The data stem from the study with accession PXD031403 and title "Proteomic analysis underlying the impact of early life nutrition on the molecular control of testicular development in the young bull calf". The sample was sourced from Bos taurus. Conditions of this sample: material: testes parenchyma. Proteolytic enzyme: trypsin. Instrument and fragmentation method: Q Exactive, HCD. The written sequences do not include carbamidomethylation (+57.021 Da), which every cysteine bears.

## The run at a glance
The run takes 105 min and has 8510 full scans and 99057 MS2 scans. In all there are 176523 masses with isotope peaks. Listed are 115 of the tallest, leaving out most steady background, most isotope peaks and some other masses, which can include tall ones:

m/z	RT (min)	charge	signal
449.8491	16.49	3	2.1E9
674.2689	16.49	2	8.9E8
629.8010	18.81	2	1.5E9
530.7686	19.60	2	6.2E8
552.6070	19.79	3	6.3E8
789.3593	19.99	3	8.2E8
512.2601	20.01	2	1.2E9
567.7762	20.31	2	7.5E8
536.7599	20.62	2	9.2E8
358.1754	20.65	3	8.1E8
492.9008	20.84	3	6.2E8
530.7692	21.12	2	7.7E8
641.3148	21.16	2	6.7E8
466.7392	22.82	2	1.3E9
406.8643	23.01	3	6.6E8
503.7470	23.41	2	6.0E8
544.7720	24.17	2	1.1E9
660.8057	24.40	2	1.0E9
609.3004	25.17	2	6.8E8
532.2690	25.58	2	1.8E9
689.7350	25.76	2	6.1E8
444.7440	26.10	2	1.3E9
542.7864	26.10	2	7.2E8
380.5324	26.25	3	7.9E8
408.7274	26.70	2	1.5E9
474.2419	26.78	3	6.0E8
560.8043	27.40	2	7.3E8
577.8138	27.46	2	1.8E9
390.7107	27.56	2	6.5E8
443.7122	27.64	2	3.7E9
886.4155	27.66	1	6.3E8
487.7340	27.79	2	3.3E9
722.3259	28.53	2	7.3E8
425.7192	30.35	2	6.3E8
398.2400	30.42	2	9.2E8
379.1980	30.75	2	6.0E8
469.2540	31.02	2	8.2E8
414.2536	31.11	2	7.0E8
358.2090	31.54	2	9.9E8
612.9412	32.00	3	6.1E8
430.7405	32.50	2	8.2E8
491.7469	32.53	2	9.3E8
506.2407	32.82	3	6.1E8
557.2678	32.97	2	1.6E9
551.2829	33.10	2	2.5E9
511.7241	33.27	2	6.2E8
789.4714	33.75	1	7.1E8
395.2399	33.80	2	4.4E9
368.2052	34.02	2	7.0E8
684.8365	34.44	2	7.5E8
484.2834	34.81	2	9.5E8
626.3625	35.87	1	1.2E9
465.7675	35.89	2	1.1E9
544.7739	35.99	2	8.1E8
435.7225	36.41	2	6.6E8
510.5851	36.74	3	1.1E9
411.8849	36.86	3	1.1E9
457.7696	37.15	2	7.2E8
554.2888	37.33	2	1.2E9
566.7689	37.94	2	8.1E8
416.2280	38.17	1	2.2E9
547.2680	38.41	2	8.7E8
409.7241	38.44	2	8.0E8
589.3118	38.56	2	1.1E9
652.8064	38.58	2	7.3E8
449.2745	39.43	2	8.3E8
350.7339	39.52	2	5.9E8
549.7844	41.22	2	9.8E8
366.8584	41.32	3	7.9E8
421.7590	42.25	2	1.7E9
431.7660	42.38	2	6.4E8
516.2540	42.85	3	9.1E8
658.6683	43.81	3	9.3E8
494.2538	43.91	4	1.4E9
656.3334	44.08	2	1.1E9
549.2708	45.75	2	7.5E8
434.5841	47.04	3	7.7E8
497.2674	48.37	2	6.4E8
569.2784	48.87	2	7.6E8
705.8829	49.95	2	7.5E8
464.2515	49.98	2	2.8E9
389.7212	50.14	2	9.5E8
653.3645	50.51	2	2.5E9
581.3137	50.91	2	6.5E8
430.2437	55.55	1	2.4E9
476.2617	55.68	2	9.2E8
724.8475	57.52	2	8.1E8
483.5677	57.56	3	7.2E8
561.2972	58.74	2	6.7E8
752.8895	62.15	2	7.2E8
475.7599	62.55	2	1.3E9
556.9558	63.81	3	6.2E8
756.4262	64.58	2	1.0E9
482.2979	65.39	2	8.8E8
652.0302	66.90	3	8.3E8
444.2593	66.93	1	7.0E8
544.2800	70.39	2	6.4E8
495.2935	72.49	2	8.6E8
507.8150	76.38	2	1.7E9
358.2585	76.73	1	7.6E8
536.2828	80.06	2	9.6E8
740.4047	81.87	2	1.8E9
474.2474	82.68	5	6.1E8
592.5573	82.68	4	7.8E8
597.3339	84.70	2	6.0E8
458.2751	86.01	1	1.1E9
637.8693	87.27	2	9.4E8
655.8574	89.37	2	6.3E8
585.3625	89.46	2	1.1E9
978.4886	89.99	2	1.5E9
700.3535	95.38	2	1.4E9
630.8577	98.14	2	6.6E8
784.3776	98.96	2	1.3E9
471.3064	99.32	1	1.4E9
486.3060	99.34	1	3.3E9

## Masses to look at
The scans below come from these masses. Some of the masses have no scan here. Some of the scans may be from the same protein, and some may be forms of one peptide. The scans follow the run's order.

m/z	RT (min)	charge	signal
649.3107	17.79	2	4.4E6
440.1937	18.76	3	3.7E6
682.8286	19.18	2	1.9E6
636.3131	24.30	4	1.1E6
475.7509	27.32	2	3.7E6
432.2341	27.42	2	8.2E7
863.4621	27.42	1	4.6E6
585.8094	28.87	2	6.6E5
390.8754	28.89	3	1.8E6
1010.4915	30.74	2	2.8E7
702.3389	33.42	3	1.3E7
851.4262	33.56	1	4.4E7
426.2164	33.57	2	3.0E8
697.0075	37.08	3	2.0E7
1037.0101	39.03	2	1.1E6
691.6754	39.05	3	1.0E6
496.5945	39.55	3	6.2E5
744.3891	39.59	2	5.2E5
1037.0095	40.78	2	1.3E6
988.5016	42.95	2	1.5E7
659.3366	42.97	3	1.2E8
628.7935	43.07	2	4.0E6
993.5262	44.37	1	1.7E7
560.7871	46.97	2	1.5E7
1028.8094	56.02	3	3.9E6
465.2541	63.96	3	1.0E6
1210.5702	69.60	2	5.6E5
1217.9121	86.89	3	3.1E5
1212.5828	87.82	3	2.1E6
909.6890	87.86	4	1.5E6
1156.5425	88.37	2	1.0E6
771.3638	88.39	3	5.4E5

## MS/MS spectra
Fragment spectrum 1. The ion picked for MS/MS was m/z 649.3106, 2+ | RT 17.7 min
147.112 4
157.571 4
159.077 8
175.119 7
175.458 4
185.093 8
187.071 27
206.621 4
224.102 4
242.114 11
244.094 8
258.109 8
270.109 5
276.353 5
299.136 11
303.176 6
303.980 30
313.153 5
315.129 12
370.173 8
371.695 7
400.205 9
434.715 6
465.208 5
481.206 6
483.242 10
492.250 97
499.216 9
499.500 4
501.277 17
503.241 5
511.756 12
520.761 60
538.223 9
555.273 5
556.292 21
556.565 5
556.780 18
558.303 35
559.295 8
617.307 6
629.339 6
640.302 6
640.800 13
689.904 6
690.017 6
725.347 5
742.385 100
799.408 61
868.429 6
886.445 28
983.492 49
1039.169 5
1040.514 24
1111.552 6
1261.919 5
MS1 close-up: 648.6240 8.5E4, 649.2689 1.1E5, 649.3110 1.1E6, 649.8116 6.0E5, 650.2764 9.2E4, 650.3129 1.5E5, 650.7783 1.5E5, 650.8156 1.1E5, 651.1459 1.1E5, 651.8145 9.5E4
Sequence: GEAGPSGP(+15.99)AGPTGAR (90%)
From: Collagen alpha-1(I) chain (COL1A1, P02453)
Assigned peaks:
a2: 159.08
y1: 175.12
PS internal: 185.09
b2: 187.07
GPS-H2O internal: 224.10
GPS internal: 242.11
b3: 258.11
GPSG internal: 299.14
y3: 303.18
AGPS internal: 313.15
b4: 315.13
y8++: 371.70
y9++: 400.21
y10-H2O++: 434.72
b6-H2O: 481.21
y11-H2O++: 483.24
y11++: 492.25
b6: 499.22
y5: 501.28
y12-H2O++: 511.76
y12++: 520.76
b7-H2O: 538.22
y6: 558.30
y7: 629.34
prec-H2O++: 640.30
prec-NH3++: 640.80
y8: 742.39
y9: 799.41
y10-H2O: 868.43
y10: 886.45
y11: 983.49
y12: 1040.51
y13: 1111.55

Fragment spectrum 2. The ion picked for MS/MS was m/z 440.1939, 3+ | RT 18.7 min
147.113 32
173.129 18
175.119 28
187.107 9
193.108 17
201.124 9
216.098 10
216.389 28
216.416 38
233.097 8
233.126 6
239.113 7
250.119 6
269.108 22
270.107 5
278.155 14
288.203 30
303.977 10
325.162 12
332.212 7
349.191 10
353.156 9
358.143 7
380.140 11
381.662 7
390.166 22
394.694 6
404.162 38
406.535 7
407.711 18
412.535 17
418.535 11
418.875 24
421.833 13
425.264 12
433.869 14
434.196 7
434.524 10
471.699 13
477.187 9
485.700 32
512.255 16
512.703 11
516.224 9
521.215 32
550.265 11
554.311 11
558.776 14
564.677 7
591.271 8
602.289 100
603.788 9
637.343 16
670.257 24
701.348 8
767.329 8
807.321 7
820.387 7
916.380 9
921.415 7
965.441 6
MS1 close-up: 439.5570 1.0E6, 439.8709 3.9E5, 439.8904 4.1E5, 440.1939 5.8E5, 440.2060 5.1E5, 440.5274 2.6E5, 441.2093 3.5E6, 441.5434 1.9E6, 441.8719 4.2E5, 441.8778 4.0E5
Sequence: HMETGNHYAMK (99%)
From: cAMP-dependent protein kinase catalytic subunit alpha (PRKACA, P00517)
Assigned peaks:
y1: 147.11
b2: 269.11
y2: 278.16
y5++: 325.16
y3: 349.19
b3-H2O: 380.14
b7++: 404.16
prec-H2O+++: 434.20
prec-NH3+++: 434.52
b8-NH3++: 477.19
b8++: 485.70
y4: 512.26
b9-NH3++: 512.70
b9++: 521.22
b6: 670.26
b7: 807.32
y7: 820.39
y8: 921.42

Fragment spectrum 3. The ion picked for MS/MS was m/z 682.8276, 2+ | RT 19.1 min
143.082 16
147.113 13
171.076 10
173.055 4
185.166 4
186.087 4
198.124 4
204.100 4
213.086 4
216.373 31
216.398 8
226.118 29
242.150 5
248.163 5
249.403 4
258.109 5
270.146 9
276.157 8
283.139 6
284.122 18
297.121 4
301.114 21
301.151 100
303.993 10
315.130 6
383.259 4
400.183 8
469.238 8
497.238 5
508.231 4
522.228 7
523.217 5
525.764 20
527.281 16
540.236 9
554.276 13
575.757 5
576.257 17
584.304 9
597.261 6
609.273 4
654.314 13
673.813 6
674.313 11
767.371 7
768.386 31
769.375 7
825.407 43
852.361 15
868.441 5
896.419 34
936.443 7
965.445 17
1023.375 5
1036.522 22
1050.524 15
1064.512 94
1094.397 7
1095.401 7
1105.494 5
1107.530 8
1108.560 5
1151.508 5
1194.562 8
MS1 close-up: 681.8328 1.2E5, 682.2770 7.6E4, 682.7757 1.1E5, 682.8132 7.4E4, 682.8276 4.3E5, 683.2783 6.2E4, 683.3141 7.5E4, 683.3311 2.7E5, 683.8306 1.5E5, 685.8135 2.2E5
Sequence: GP(+15.99)SGPQGPSGPP(+15.99)GP(+15.99)K (65%); alternatively GP(+15.99)SGPQGPSGP(+15.99)P(+15.99)GPK (5%)
These differ only in where the modification sits.
From: Collagen alpha-1(I) chain (COL1A1, P02453), if the peptide is right
Assigned peaks (top candidate):
a2: 143.08
y1: 147.11
b2: 171.08
y2-H2O: 242.15
b3: 258.11
GPQ internal: 283.14
P(+15.99)GP(+15.99) internal: 284.12
b4-H2O: 297.12
b4: 315.13
b6-H2O: 522.23
b6-NH3: 523.22
y11++: 525.76
y5: 527.28
b6: 540.24
y12++: 554.28
y6: 584.30
b7: 597.26
y14++: 654.31
prec-H2O++: 673.81
prec-NH3++: 674.31
y8: 768.39
y9: 825.41
y10-NH3: 936.44
y11: 1050.52
b13: 1105.49
y12: 1107.53
y13: 1194.56

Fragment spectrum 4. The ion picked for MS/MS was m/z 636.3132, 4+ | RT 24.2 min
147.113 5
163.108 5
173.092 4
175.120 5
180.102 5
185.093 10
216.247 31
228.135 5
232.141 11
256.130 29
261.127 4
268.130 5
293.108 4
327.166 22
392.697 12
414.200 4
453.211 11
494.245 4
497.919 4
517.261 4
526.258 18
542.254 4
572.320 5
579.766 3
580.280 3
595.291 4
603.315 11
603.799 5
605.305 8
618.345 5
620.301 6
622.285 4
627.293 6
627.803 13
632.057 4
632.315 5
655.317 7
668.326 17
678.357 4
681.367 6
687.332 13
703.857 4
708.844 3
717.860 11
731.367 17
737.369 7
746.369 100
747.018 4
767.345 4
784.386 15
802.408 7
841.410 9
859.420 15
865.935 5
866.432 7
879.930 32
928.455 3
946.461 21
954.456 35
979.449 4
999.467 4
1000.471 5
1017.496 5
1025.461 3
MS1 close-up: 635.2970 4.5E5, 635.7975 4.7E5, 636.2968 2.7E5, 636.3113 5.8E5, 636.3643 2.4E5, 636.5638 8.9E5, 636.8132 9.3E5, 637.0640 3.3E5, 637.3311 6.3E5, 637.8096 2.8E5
Sequence: GPRGETGPAGRP(+15.99)GEVGPP(+15.99)GPP(+15.99)GP(+15.99)AGEK (35%)
From: Collagen alpha-1(I) chain (COL1A1, P02453), if the peptide is right
Assigned peaks:
y1: 147.11
P(+15.99)A internal: 185.09
TGP internal: 256.13
GPP(+15.99) internal: 268.13
TGPA internal: 327.17
y8++: 392.70
b16+++: 497.92
y5: 517.26
y11++: 526.26
b6-H2O: 580.28
b13-NH3++: 595.29
b13++: 603.80
prec-NH3++++: 632.06
b7: 655.32
b14++: 668.33
y7: 687.33
b15-H2O++: 708.84
b15++: 717.86
b24+++: 737.37
b16++: 746.37
y8: 784.39
y9: 841.41
b19++: 879.93
b20++: 928.46
y10: 954.46

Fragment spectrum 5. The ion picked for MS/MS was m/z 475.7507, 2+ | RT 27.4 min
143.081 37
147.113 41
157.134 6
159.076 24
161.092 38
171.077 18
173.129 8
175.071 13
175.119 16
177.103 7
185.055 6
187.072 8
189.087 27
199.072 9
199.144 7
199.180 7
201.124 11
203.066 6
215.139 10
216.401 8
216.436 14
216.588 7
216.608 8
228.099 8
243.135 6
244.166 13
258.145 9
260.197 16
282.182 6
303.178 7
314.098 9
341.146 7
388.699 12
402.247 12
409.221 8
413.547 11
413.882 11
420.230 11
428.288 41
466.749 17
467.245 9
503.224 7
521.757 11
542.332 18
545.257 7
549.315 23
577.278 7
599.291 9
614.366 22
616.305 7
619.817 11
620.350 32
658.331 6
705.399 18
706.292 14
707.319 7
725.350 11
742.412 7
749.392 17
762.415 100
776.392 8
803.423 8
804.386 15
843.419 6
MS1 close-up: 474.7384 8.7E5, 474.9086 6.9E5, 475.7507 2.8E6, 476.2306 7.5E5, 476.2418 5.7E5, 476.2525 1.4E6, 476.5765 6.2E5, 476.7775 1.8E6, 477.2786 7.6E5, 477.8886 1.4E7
Sequence: STGYNPALK (99%)
From: Ig-like domain-containing protein (LOC104968484, G3N188)
Assigned peaks:
y1: 147.11
a2: 161.09
b2-H2O: 171.08
b2: 189.09
b3-H2O: 228.10
y2: 260.20
PAL internal: 282.18
y4: 428.29
prec-H2O++: 466.75
y5: 542.33
y6: 705.40
y7: 762.42
a8: 776.39
b8: 804.39

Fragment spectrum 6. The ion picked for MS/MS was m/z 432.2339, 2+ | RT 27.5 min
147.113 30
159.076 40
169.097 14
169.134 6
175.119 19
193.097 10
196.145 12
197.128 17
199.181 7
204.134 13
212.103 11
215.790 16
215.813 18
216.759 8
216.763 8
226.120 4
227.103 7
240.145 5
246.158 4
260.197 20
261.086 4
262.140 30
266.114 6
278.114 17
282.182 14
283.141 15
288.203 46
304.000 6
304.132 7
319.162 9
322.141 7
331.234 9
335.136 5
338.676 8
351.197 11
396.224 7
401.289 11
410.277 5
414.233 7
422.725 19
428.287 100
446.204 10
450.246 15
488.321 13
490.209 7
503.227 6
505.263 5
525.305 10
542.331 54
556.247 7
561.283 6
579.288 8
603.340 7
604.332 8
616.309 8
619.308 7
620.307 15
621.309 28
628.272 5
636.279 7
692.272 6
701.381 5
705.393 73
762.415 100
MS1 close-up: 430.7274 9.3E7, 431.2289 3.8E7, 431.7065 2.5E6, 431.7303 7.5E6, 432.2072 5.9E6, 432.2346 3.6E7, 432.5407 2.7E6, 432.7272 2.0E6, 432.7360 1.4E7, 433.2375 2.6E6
Compared with scan 5, the neutral mass is about 87.03 Da lighter. Recurring here: that scan's y1, y2, y4, y5, y6 and y7.
Sequence: TGYNPALK (99%)
From: Ig-like domain-containing protein (LOC104968484, G3N188)
Assigned peaks:
y1: 147.11
b2: 159.08
PA internal: 169.10
NP internal: 212.10
y2: 260.20
YN internal: 278.11
PAL internal: 282.18
NPA internal: 283.14
b3-H2O: 304.13
b3: 322.14
y3: 331.23
GYN internal: 335.14
NPAL internal: 396.22
y4-H2O: 410.28
y4: 428.29
YNPA internal: 446.20
y5-NH3: 525.31
y5: 542.33
y6: 705.39
y7: 762.42

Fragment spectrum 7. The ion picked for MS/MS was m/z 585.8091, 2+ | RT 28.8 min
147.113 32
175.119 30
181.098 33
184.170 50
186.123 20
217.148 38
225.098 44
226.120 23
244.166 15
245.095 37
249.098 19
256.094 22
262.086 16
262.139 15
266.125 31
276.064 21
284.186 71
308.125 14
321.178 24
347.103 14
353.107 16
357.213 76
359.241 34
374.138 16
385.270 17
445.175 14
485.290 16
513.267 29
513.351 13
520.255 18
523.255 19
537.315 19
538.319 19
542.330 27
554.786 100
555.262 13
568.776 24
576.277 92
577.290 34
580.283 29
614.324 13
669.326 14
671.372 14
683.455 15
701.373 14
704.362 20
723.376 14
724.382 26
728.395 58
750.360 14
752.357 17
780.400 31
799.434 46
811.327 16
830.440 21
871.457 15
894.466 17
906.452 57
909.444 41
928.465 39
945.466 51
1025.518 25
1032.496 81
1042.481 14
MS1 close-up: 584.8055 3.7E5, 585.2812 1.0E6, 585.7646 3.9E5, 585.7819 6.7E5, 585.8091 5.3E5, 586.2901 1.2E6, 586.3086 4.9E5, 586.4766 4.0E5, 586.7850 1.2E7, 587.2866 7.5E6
Sequence: EGGEDGILRPK (90%)
From: Transforming growth factor beta receptor type 3 (TGFBR3, E1B9H5)
Assigned peaks:
y1: 147.11
y2: 244.17
y4: 513.35
prec-NH3++: 577.29
y6: 683.46
b9-H2O: 909.44
Another precursor seems to contribute: M(+15.99)PEAGEGKPQI (2+), giving b2 245.10, y3 357.21, b3 374.14, b4 445.18, y5 542.33, y6 671.37, y7 728.40, y8 799.43

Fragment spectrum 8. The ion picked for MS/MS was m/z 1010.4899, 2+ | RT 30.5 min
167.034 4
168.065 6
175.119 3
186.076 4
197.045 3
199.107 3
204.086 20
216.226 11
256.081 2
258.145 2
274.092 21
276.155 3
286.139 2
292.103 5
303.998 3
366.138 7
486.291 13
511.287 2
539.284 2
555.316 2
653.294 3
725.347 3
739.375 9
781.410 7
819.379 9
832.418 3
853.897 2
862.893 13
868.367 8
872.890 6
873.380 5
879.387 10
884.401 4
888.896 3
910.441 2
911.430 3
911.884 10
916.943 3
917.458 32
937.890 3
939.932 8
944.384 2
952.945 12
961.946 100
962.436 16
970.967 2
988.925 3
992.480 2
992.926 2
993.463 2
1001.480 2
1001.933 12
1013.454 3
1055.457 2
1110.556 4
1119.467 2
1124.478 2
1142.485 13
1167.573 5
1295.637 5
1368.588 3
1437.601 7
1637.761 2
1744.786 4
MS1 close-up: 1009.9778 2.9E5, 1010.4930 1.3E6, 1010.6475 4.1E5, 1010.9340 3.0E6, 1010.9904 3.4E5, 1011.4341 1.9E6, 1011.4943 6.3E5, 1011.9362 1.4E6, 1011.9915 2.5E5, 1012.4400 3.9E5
Sequence: GEP(+15.99)GPTGIQGPP(+15.99)GPAGEEGKR (35%)
From: Collagen alpha-1(I) chain (COL1A1, P02453), if the peptide is right
Assigned peaks:
y1: 175.12
b8: 725.35
y17++: 832.42
y19++: 917.46
prec-H2O++: 1001.48
y11: 1110.56
y12: 1167.57
y13: 1295.64

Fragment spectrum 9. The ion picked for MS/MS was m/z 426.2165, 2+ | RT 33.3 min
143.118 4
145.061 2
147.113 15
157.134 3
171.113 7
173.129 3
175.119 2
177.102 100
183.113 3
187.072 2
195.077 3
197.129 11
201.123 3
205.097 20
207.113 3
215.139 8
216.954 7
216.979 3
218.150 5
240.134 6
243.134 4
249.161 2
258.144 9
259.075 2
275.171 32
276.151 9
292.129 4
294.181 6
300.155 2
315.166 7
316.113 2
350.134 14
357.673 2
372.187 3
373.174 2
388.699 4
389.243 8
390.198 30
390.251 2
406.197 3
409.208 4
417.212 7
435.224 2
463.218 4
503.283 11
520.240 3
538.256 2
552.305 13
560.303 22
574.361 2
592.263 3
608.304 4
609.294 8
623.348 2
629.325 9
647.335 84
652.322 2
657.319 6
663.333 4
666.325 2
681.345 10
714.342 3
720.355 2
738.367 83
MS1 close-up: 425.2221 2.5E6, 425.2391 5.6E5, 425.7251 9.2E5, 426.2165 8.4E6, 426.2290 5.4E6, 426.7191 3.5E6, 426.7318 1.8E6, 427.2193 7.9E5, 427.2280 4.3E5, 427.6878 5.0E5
Sequence: GFSGLDGAK (99%)
From: Collagen alpha-1(I) chain (COL1A1, P02453)
Assigned peaks:
GL-CO internal: 143.12
SG internal: 145.06
y1: 147.11
GL internal: 171.11
a2: 177.10
y2-NH3: 201.12
b2: 205.10
y2: 218.15
y3-NH3: 258.14
y3: 275.17
b3: 292.13
y7-H2O++: 315.17
y4-H2O: 372.19
y4-NH3: 373.17
y8-H2O++: 388.70
y4: 390.20
prec-H2O++: 417.21
y5: 503.28
y6: 560.30
y7-H2O: 629.33
y7: 647.34

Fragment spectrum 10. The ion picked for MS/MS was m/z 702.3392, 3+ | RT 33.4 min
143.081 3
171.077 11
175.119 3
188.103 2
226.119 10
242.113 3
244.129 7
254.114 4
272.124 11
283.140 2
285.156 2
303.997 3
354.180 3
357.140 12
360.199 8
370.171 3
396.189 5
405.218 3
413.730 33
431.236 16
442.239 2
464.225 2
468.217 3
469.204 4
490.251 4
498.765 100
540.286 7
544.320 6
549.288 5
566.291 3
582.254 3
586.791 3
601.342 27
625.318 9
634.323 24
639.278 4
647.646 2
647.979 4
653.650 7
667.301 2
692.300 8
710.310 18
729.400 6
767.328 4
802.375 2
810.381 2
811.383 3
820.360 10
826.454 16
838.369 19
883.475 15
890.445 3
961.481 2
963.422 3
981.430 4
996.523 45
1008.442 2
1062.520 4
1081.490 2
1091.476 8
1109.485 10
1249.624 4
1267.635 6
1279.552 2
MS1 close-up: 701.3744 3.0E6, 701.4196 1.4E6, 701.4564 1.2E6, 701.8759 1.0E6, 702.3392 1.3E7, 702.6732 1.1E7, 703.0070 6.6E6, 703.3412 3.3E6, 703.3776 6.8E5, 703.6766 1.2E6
Sequence: GAPGADGP(+15.99)AGAP(+15.99)GTP(+15.99)GPQGIAGQR (45%); alternatively GAP(+15.99)GADGPAGAP(+15.99)GTP(+15.99)GPQGIAGQR (5%)
These differ only in where the modification sits.
From: Collagen alpha-1(I) chain (COL1A1, P02453), if the peptide is right
Assigned peaks (top candidate):
GP(+15.99)-CO internal: 143.08
GP(+15.99) internal: 171.08
y1: 175.12
b3: 226.12
GP(+15.99)A internal: 242.11
P(+15.99)GT-H2O internal: 254.11
P(+15.99)GT internal: 272.12
b4: 283.14
b5: 354.18
ADGP(+15.99) internal: 357.14
y3: 360.20
P(+15.99)GPQ internal: 396.19
y8-NH3++: 405.22
y8++: 413.73
y4: 431.24
y9++: 442.24
b6: 469.20
y10-NH3++: 490.25
y10++: 498.77
y11-H2O++: 540.29
y5: 544.32
y11++: 549.29
P(+15.99)GPQGI internal: 566.29
y6: 601.34
y13-H2O++: 625.32
y13++: 634.32
b8: 639.28
b9-H2O: 692.30
b9: 710.31
y7: 729.40
b10: 767.33
b11-H2O: 820.36
y8: 826.45
b11: 838.37
y9: 883.48
y10: 996.52
b13: 1008.44
a14: 1081.49
b14-H2O: 1091.48
b14: 1109.49
y13-H2O: 1249.62
y13: 1267.64
b16: 1279.55

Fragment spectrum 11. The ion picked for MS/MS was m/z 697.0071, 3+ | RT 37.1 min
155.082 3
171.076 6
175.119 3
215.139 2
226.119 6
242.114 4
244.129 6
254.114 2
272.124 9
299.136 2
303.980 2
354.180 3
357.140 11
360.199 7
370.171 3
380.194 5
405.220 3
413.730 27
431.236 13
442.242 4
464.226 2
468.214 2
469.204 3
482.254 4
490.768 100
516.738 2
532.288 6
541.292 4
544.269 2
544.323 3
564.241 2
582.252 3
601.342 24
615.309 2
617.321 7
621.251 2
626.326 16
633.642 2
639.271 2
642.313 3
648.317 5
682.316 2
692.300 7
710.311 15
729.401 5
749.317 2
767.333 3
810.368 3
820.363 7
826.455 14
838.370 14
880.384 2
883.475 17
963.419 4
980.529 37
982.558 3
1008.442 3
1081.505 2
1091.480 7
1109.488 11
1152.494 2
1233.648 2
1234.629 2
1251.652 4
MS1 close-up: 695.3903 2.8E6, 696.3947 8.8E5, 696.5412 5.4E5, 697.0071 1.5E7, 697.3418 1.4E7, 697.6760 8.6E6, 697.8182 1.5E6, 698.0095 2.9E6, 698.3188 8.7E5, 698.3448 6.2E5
Sequence: GAP(+15.99)GADGPAGAP(+15.99)GTPGPQGIAGQR (60%); alternatively GAPGADGP(+15.99)AGAP(+15.99)GTPGPQGIAGQR (5%)
These differ only in where the modification sits.
From: Collagen alpha-1(I) chain (COL1A1, P02453), if the peptide is right
Assigned peaks (top candidate):
GP internal: 155.08
P(+15.99)G internal: 171.08
y1: 175.12
PQ internal: 226.12
b3: 242.11
P(+15.99)GT-H2O internal: 254.11
P(+15.99)GT internal: 272.12
b4: 299.14
P(+15.99)GAD internal: 357.14
y3: 360.20
b5: 370.17
PGPQ internal: 380.19
y8-NH3++: 405.22
y8++: 413.73
y4: 431.24
y9++: 442.24
y10-NH3++: 482.25
y10++: 490.77
y11-H2O++: 532.29
y11++: 541.29
y5: 544.32
y6: 601.34
y13-H2O++: 617.32
y13++: 626.33
b8: 639.27
a9: 682.32
b9-H2O: 692.30
b9: 710.31
y7: 729.40
b10-H2O: 749.32
b10: 767.33
b11-H2O: 820.36
y8: 826.46
b11: 838.37
y9: 883.48
y10: 980.53
b13: 1008.44
b14-H2O: 1091.48
b14: 1109.49
y13-NH3: 1234.63
y13: 1251.65

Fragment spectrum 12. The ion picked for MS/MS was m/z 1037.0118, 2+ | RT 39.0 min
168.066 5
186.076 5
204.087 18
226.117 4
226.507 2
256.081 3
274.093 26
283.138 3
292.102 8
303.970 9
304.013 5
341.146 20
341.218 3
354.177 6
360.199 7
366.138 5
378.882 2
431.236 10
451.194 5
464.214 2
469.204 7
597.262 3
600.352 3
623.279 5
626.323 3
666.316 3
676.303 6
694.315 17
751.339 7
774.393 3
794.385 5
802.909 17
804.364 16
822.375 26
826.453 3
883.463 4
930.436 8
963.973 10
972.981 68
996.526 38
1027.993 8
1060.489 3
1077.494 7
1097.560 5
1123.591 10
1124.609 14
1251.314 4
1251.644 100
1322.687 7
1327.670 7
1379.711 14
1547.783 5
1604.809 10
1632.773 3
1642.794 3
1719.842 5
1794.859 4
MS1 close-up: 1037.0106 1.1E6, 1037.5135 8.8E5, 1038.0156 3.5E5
Sequence: GAPGADGPAGAPGTP(+15.99)GPQGIAGQR (90%)
From: Collagen alpha-1(I) chain (COL1A1, P02453)
Assigned peaks:
b3: 226.12
b4: 283.14
PGAD internal: 341.15
b5: 354.18
y3: 360.20
y4: 431.24
b6-H2O: 451.19
b6: 469.20
b8: 623.28
y13++: 626.32
a9: 666.32
b9-H2O: 676.30
b9: 694.32
b10: 751.34
y17++: 774.39
y18-NH3++: 794.39
y18++: 802.91
b11-H2O: 804.36
b11: 822.38
y8: 826.45
y9: 883.46
y22-H2O++: 963.97
y22++: 972.98
y10: 996.53
prec-H2O++: 1027.99
b14: 1077.49
y11: 1097.56
y13: 1251.64
y14: 1322.69
y15: 1379.71
y17: 1547.78
y18: 1604.81
b20: 1642.79
y19: 1719.84

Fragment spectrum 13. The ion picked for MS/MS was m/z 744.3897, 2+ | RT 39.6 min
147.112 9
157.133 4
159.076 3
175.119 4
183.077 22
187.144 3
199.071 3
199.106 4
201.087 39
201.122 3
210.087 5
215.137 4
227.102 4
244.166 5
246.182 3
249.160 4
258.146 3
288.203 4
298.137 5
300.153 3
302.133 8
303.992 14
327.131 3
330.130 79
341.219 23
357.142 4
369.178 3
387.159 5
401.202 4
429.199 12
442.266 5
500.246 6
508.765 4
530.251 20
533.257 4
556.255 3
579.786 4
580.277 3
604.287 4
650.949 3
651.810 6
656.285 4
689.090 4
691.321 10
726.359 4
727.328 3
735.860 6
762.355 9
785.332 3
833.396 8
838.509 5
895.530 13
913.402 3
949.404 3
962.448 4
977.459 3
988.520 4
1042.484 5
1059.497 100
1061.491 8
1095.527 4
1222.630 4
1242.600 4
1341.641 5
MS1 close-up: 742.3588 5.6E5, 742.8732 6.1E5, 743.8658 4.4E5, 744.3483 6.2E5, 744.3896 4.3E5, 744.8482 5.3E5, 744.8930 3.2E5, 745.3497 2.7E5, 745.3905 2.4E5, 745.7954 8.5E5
Sequence: RDDIPSTQESLVK (90%)
From: Transforming growth factor beta receptor type 3 (TGFBR3, E1B9H5)
Assigned peaks:
y1: 147.11
y2: 246.18
b3: 387.16
b4: 500.25
b10-H2O++: 556.26
b5-NH3: 580.28
y9: 988.52
b9: 1042.48
b11: 1242.60
b12: 1341.64

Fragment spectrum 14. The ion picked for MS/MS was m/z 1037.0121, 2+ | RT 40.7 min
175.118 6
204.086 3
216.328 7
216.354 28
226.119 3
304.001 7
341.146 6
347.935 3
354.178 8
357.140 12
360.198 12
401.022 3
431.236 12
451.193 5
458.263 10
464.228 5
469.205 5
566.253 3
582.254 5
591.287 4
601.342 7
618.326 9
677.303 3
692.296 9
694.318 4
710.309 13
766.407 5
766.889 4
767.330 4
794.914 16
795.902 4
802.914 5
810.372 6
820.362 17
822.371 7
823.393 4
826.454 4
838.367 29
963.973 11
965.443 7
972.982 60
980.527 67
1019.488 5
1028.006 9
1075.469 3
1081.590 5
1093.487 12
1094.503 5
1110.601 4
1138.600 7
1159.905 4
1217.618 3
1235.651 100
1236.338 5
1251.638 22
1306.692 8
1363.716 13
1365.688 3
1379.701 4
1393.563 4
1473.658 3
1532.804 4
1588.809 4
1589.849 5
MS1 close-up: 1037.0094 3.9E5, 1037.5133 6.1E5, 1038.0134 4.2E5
The same precursor as scan 12, but 2 min later. A modification may sit on another residue here, which would move the fragments between the two sites. Shared peaks include scan 12's b3, b5, b6, y3, y4, y8, y18++ and y22++.
Sequence: GAPGADGP(+15.99)AGAPGTPGPQGIAGQR (60%)
From: Collagen alpha-1(I) chain (COL1A1, P02453), if the peptide is right
Assigned peaks:
y1: 175.12
b3: 226.12
PGAD internal: 341.15
b5: 354.18
ADGP(+15.99) internal: 357.14
y3: 360.20
y4: 431.24
b6-H2O: 451.19
b6: 469.21
y6: 601.34
y13++: 618.33
b9-H2O: 692.30
b9: 710.31
b10: 767.33
y18++: 802.91
a11: 810.37
b11-H2O: 820.36
y8: 826.45
b11: 838.37
y22-H2O++: 963.97
y22++: 972.98
y10: 980.53
prec-H2O++: 1028.01
b14-H2O: 1075.47
y11: 1081.59
b14: 1093.49
y12: 1138.60
y13-H2O: 1217.62
y13: 1235.65
y14: 1306.69
y15: 1363.72

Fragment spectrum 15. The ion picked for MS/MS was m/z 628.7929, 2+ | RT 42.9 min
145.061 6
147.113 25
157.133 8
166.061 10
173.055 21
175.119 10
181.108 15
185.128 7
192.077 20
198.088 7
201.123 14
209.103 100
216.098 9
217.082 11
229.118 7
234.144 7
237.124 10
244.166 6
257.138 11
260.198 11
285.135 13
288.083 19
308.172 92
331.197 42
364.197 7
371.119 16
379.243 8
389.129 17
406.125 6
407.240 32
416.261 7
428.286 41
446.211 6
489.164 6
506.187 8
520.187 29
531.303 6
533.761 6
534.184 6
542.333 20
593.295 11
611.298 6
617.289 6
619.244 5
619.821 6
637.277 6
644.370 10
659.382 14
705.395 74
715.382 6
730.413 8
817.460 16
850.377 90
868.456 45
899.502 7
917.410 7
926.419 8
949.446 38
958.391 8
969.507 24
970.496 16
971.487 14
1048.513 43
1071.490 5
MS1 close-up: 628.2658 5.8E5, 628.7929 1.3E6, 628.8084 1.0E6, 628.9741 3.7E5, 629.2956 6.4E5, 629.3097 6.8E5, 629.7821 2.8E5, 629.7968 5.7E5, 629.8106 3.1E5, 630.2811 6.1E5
Sequence: DGDTYYNPALK (99%)
From: a variant or close relative of Ig-like domain-containing protein (LOC104968484, G3N188)
Assigned peaks:
a2: 145.06
y1: 147.11
b2: 173.06
y2: 260.20
b3: 288.08
b4-H2O: 371.12
b4: 389.13
y4: 428.29
y9-H2O++: 533.76
b5-H2O: 534.18
y5: 542.33
y6: 705.40
y7: 868.46
y8: 969.51

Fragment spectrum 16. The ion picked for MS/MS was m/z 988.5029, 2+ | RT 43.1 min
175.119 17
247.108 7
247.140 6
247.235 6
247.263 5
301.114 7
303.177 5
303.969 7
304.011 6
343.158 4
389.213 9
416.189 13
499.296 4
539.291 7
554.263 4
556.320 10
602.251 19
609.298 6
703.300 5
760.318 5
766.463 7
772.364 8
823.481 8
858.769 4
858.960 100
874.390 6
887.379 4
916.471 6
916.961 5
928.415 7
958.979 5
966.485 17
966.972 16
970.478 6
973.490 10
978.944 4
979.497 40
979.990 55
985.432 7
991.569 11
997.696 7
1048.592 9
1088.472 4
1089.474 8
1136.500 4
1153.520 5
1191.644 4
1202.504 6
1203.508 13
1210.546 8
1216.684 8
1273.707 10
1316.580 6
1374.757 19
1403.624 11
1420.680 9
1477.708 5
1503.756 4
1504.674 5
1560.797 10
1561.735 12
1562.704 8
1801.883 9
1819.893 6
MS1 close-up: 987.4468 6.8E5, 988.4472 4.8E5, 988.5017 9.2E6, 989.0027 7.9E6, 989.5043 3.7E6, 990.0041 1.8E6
Sequence: SGDRGETGPAGPAGPIGPVGAR (99%)
From: Collagen alpha-1(I) chain (COL1A1, P02453)
Assigned peaks:
y1: 175.12
y3: 303.18
b4: 416.19
y5: 499.30
y6-NH3: 539.29
y6: 556.32
b6: 602.25
b7: 703.30
b8: 760.32
y8: 766.46
y9: 823.48
y19++: 858.96
y20++: 916.47
b10: 928.42
prec-H2O++: 979.50
prec-NH3++: 979.99
b11: 985.43
y11: 991.57
y12: 1048.59
b13-NH3: 1136.50
b13: 1153.52
b14: 1210.55
y14: 1216.68
y15: 1273.71
y16: 1374.76
b16: 1420.68
b17: 1477.71
y18: 1560.80
b21: 1801.88
Another precursor seems to contribute: IGGDAGTSLNSNDYGYGGQK (2+), giving y4 389.21, y6 609.30, y7 772.36, y11 1202.50

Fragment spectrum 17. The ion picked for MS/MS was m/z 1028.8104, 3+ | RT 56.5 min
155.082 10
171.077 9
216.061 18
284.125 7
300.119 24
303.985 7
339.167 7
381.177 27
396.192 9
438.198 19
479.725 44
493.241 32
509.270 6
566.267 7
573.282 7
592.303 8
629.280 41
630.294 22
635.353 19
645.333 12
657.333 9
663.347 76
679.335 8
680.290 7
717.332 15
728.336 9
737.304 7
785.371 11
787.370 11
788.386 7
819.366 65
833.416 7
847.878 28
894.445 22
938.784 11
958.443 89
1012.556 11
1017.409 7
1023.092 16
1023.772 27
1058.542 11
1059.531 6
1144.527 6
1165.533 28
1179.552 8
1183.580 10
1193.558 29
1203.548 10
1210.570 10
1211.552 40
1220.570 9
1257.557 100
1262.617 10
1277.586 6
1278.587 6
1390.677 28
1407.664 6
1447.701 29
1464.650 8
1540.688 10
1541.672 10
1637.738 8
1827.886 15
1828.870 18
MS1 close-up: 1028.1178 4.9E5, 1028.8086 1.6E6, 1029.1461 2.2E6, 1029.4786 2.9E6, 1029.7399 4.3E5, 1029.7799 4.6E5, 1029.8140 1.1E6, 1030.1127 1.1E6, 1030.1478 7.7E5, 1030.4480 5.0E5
Sequence: GLPGPP(+15.99)GAP(+15.99)GPQGFQGPPGEP(+15.99)GEP(+15.99)GASGPM(+15.99)GPR (35%)
From: Collagen alpha-1(I) chain (COL1A1, P02453), if the peptide is right
Assigned peaks:
PG internal: 155.08
P(+15.99)G internal: 171.08
PGE internal: 284.13
GEP(+15.99) internal: 300.12
PP(+15.99)GA internal: 339.17
PPGE internal: 381.18
P(+15.99)GPQ internal: 396.19
y10++: 479.73
PGPP(+15.99)GA internal: 493.24
y5: 573.28
b7: 592.30
y13++: 629.28
a8: 635.35
b8-H2O: 645.33
b8: 663.35
y7: 717.33
y17-CH4SO++: 787.37
y17++: 819.37
b10: 833.42
y18++: 847.88
y10-CH4SO: 894.45
y10: 958.44
y13-CH4SO: 1193.56
y25++: 1211.55
y13: 1257.56
b14: 1262.62
b15: 1390.68
b16: 1447.70
y16: 1540.69
y17: 1637.74
b20: 1827.89

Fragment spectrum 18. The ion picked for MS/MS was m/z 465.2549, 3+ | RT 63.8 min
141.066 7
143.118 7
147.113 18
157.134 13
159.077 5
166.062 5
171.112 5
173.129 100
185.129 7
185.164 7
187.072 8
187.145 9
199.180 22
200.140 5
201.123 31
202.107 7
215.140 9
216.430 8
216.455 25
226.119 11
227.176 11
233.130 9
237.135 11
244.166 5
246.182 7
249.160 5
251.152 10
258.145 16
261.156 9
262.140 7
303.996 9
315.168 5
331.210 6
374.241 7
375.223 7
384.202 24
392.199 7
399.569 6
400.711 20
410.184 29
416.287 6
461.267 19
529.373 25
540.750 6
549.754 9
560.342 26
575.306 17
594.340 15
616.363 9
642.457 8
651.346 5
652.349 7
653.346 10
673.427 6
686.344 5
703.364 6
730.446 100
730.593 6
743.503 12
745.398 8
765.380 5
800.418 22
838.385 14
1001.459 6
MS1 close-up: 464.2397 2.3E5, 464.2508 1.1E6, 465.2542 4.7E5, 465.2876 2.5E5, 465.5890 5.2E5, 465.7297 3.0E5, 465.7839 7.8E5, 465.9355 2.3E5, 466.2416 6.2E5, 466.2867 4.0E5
Sequence: VHFPIPQAEIDK (99%)
From: Transforming growth factor beta receptor type 3 (TGFBR3, E1B9H5)
Assigned peaks:
y1: 147.11
b2: 237.14
y2: 262.14
y3: 375.22
b3: 384.20
y7-NH3++: 392.20
y7++: 400.71
y5: 575.31
b5: 594.34
y6-NH3: 686.34
y6: 703.36
y7: 800.42
Another precursor seems to contribute: ADTLLAVVK (2+), giving b2 187.07, y2 246.18, y4 416.29, y5 529.37, y6 642.46, y7 743.50

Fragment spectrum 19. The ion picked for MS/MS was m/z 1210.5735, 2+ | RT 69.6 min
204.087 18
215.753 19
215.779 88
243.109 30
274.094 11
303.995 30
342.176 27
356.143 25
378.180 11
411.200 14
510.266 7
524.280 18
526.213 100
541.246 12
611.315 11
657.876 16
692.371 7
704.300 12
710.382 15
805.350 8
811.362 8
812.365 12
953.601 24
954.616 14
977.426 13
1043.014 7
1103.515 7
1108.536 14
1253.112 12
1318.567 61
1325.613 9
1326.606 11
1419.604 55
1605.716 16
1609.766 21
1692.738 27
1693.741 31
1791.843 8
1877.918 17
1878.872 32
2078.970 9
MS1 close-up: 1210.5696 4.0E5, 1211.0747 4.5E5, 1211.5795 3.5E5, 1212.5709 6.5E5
Sequence: SQVSLSVSNVTPEDTATYYCAK (90%)
From: a variant or close relative of Ig-like domain-containing protein (LOC104968484, G3N188)
Assigned peaks:
y3: 378.18
y4: 541.25
y5: 704.30
y6: 805.35
y8: 977.43
y11: 1318.57
y12: 1419.60

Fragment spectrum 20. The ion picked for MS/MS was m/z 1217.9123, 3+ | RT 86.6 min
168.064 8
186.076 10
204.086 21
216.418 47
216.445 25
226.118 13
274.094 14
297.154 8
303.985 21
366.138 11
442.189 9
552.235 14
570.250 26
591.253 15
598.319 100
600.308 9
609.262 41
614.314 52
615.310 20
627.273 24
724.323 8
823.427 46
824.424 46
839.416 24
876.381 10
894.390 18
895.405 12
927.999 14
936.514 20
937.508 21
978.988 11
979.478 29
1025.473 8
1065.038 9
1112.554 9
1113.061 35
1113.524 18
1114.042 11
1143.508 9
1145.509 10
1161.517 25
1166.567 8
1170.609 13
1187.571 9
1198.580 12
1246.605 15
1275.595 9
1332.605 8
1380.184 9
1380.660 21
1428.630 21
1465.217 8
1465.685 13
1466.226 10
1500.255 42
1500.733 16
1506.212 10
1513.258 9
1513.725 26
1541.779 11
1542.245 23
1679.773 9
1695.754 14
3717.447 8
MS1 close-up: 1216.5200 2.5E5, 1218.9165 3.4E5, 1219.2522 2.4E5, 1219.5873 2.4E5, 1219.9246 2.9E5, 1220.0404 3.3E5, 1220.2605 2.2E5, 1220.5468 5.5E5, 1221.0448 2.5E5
Sequence: TGDAGPAGPP(+15.99)GP(+15.99)PGP(+15.99)PGPP(+15.99)GPPSGGYDLSFLPQPPQEK (10%); alternatively TGDAGPAGPP(+15.99)GPP(+15.99)GP(+15.99)PGP(+15.99)PGPPSGGYDLSFLPQPPQEK (10%); alternatively TGDAGPAGPP(+15.99)GP(+15.99)PGPP(+15.99)GP(+15.99)PGPPSGGYDLSFLPQPPQEK (10%)
These differ only in where the modification sits.
From: Collagen alpha-1(I) chain (COL1A1, P02453), if the peptide is right
Assigned peaks (top candidate):
AGP internal: 226.12
AGPA internal: 297.15
b7-H2O: 552.24
b7: 570.25
y5: 598.32
b8-H2O: 609.26
b8: 627.27
b9: 724.32
y7: 823.43
y7 isotope: 824.42
b11-H2O: 876.38
b11: 894.39
y8: 936.51
y18++: 978.99
y21++: 1112.55
b14-H2O: 1143.51
b14: 1161.52
y10: 1170.61
b17: 1428.63
b20: 1695.75

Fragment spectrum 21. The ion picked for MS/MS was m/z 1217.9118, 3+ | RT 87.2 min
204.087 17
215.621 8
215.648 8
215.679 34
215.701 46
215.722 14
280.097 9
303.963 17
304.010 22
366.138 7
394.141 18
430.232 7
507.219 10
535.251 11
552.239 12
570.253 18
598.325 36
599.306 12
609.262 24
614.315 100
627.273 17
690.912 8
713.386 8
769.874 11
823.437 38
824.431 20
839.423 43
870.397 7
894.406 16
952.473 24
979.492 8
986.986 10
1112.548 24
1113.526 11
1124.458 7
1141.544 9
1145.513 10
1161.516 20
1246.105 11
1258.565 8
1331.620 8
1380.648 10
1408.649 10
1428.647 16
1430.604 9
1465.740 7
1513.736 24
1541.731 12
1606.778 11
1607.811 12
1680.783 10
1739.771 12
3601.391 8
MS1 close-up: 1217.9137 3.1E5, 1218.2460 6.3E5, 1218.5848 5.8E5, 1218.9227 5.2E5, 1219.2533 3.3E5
Sequence: TGDAGPAGPP(+15.99)GP(+15.99)PGPP(+15.99)GPPGPPSGGYDLSFLPQP(+15.99)PQEK (15%); alternatively TGDAGPAGP(+15.99)PGPP(+15.99)GPP(+15.99)GPPGPPSGGYDLSFLPQP(+15.99)PQEK (15%)
These differ only in where the modification sits.
From: Collagen alpha-1(I) chain (COL1A1, P02453), if the peptide is right
Assigned peaks (top candidate):
PP(+15.99)GP(+15.99)PG internal: 535.25
b7-H2O: 552.24
b7: 570.25
b8-H2O: 609.26
y5: 614.32
b8: 627.27
y7: 839.42
b11: 894.41
y18++: 986.99
y21++: 1112.55
b14: 1161.52
y24++: 1246.11
b15: 1258.57
b17: 1428.65
y31++: 1541.73
y35-H2O++: 1680.78

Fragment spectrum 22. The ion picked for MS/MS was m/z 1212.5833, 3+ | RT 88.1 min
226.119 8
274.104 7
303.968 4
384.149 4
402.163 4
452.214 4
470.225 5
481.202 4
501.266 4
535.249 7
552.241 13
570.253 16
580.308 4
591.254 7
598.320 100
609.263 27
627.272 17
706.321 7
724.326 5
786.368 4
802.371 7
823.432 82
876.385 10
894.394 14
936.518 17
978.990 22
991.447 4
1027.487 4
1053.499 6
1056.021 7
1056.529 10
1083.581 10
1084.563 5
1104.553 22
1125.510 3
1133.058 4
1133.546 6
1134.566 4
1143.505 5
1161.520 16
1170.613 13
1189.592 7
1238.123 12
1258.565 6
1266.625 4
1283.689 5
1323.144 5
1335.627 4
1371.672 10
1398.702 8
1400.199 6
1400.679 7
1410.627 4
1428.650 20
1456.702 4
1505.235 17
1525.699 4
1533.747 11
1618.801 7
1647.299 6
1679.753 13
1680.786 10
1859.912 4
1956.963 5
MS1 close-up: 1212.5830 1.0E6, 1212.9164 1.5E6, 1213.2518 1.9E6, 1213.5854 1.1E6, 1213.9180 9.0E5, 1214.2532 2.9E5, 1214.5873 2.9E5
Sequence: TGDAGPAGPP(+15.99)GPP(+15.99)GPP(+15.99)GPPGPPSGGYDLSFLPQPPQEK (90%)
From: Collagen alpha-1(I) chain (COL1A1, P02453)
Assigned peaks:
PQ internal: 226.12
b3: 274.10
b5-H2O: 384.15
b5: 402.16
PPQE internal: 452.21
b6-H2O: 481.20
y4: 501.27
PP(+15.99)GPP(+15.99)G internal: 535.25
b7-H2O: 552.24
b7: 570.25
y5-H2O: 580.31
y5: 598.32
b8-H2O: 609.26
b8: 627.27
b9-H2O: 706.32
b9: 724.33
y7: 823.43
b11-H2O: 876.39
b11: 894.39
y8: 936.52
y18++: 978.99
b12: 991.45
y20++: 1056.02
y20++ isotope: 1056.53
y9: 1083.58
y21++: 1104.55
y22++: 1133.06
b14-H2O: 1143.51
b14: 1161.52
y10: 1170.61
y23++: 1189.59
y24++: 1238.12
b15: 1258.57
y25++: 1266.63
y11: 1283.69
y26++: 1323.14
y27++: 1371.67
y12: 1398.70
y28++: 1400.20
b17-H2O: 1410.63
b17: 1428.65
y29++: 1456.70
y30++: 1505.24
b18: 1525.70
y31++: 1533.75
y14: 1618.80
b20: 1679.75
y17: 1859.91
y18: 1956.96

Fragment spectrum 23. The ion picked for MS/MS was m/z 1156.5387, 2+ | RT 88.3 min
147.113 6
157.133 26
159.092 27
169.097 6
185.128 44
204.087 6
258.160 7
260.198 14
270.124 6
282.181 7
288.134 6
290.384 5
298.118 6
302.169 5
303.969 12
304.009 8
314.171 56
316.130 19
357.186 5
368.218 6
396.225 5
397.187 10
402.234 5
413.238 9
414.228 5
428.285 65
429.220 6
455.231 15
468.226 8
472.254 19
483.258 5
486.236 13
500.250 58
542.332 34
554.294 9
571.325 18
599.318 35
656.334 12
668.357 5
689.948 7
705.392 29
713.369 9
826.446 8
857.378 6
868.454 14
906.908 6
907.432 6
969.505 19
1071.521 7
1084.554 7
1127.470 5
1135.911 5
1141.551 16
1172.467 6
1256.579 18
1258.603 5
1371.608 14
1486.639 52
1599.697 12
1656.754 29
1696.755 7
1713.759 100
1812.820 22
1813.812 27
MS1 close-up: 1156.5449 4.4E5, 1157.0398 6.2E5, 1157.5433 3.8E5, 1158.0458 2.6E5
Against scan 15, this peptide measures about 1055.49 Da heavier. The peaks in common include that scan's y1, y2, y4, y5, y6, y7 and y8.
Sequence: ALEWVGGIDN(+0.98)DGDTYYNPALK (99%)
From: a variant or close relative of Ig-like domain-containing protein (LOC104968484, G3N188)
Assigned peaks:
y1: 147.11
a2: 157.13
imm(W): 159.09
PA internal: 169.10
b2: 185.13
y2: 260.20
PAL internal: 282.18
EW-CO internal: 288.13
EW-H2O internal: 298.12
b3: 314.17
EW internal: 316.13
NPAL internal: 396.23
y4: 428.29
a4: 472.25
b4: 500.25
y5: 542.33
a5: 571.33
b5: 599.32
b6: 656.33
y6: 705.39
b7: 713.37
b8: 826.45
y16++: 857.38
y7: 868.45
y17++: 906.91
y8: 969.51
y10: 1141.55
y11: 1256.58
y12: 1371.61
y13: 1486.64
y14: 1599.70
y15: 1656.75
y16-NH3: 1696.76
y16: 1713.76
y17: 1812.82
y17 isotope: 1813.81

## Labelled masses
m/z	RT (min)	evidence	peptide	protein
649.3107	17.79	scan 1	GEAGPSGP(+15.99)AGPTGAR	COL1A1
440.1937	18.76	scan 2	HMETGNHYAMK	PRKACA
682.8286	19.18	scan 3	GP(+15.99)SGPQGPSGPP(+15.99)GP(+15.99)K (uncertain)	COL1A1, if the peptide is right
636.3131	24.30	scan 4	GPRGETGPAGRP(+15.99)GEVGPP(+15.99)GPP(+15.99)GP(+15.99)AGEK (only a guess)	COL1A1, if the peptide is right
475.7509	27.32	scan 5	STGYNPALK	Ig-like domain-containing protein (G3N188)
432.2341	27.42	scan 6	TGYNPALK	Ig-like domain-containing protein (G3N188)
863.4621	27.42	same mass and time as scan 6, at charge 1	TGYNPALK	Ig-like domain-containing protein (G3N188)
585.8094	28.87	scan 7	EGGEDGILRPK	TGFBR3
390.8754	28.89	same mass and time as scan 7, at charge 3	EGGEDGILRPK	TGFBR3
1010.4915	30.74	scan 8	GEP(+15.99)GPTGIQGPP(+15.99)GPAGEEGKR (only a guess)	COL1A1, if the peptide is right
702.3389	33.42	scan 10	GAPGADGP(+15.99)AGAP(+15.99)GTP(+15.99)GPQGIAGQR (only a guess)	COL1A1, if the peptide is right
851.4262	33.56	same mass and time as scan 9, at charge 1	GFSGLDGAK	COL1A1
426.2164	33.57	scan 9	GFSGLDGAK	COL1A1
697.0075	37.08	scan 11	GAP(+15.99)GADGPAGAP(+15.99)GTPGPQGIAGQR (uncertain)	COL1A1, if the peptide is right
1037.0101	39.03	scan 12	GAPGADGPAGAPGTP(+15.99)GPQGIAGQR	COL1A1
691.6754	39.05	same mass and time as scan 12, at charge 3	GAPGADGPAGAPGTP(+15.99)GPQGIAGQR	COL1A1
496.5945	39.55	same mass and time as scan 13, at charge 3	RDDIPSTQESLVK	TGFBR3
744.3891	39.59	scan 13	RDDIPSTQESLVK	TGFBR3
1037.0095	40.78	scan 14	GAPGADGP(+15.99)AGAPGTPGPQGIAGQR (uncertain)	COL1A1, if the peptide is right
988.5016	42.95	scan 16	SGDRGETGPAGPAGPIGPVGAR	COL1A1
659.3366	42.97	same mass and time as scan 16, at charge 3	SGDRGETGPAGPAGPIGPVGAR	COL1A1
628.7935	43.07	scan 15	DGDTYYNPALK	a variant or close relative of Ig-like domain-containing protein (G3N188)
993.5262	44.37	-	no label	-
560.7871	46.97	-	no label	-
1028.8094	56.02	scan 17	GLPGPP(+15.99)GAP(+15.99)GPQGFQGPPGEP(+15.99)GEP(+15.99)GASGPM(+15.99)GPR (only a guess)	COL1A1, if the peptide is right
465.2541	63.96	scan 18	VHFPIPQAEIDK	TGFBR3
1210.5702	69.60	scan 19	SQVSLSVSNVTPEDTATYYCAK	a variant or close relative of Ig-like domain-containing protein (G3N188)
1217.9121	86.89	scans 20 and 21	TGDAGPAGPP(+15.99)GP(+15.99)PGPP(+15.99)GPPGPPSGGYDLSFLPQP(+15.99)PQEK (only a guess)	COL1A1, if the peptide is right
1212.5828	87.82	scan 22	TGDAGPAGPP(+15.99)GPP(+15.99)GPP(+15.99)GPPGPPSGGYDLSFLPQPPQEK	COL1A1
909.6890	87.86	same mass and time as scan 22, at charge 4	TGDAGPAGPP(+15.99)GPP(+15.99)GPP(+15.99)GPPGPPSGGYDLSFLPQPPQEK	COL1A1
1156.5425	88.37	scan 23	ALEWVGGIDN(+0.98)DGDTYYNPALK	a variant or close relative of Ig-like domain-containing protein (G3N188)
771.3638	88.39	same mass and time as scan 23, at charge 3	ALEWVGGIDN(+0.98)DGDTYYNPALK	a variant or close relative of Ig-like domain-containing protein (G3N188)

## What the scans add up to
- Scans 1, 9, 12, 16 and 22: 5 peptides of Collagen alpha-1(I) chain (COL1A1, P02453). These scans cover residues 268-276, 781-795, 934-957, 1062-1083 and 1170-1207 of its 1463 residues. Scans 3, 4, 8, 10, 11, 14, 17, 20 and 21 may belong here too.
- Scans 5, 6, 15, 19 and 23: 5 peptides of Ig-like domain-containing protein (LOC104968484, G3N188) or of its close relatives.
- Scans 7, 13 and 18: 3 peptides of Transforming growth factor beta receptor type 3 (TGFBR3, E1B9H5). These scans cover residues 326-338, 423-433 and 681-692 of its 856 residues.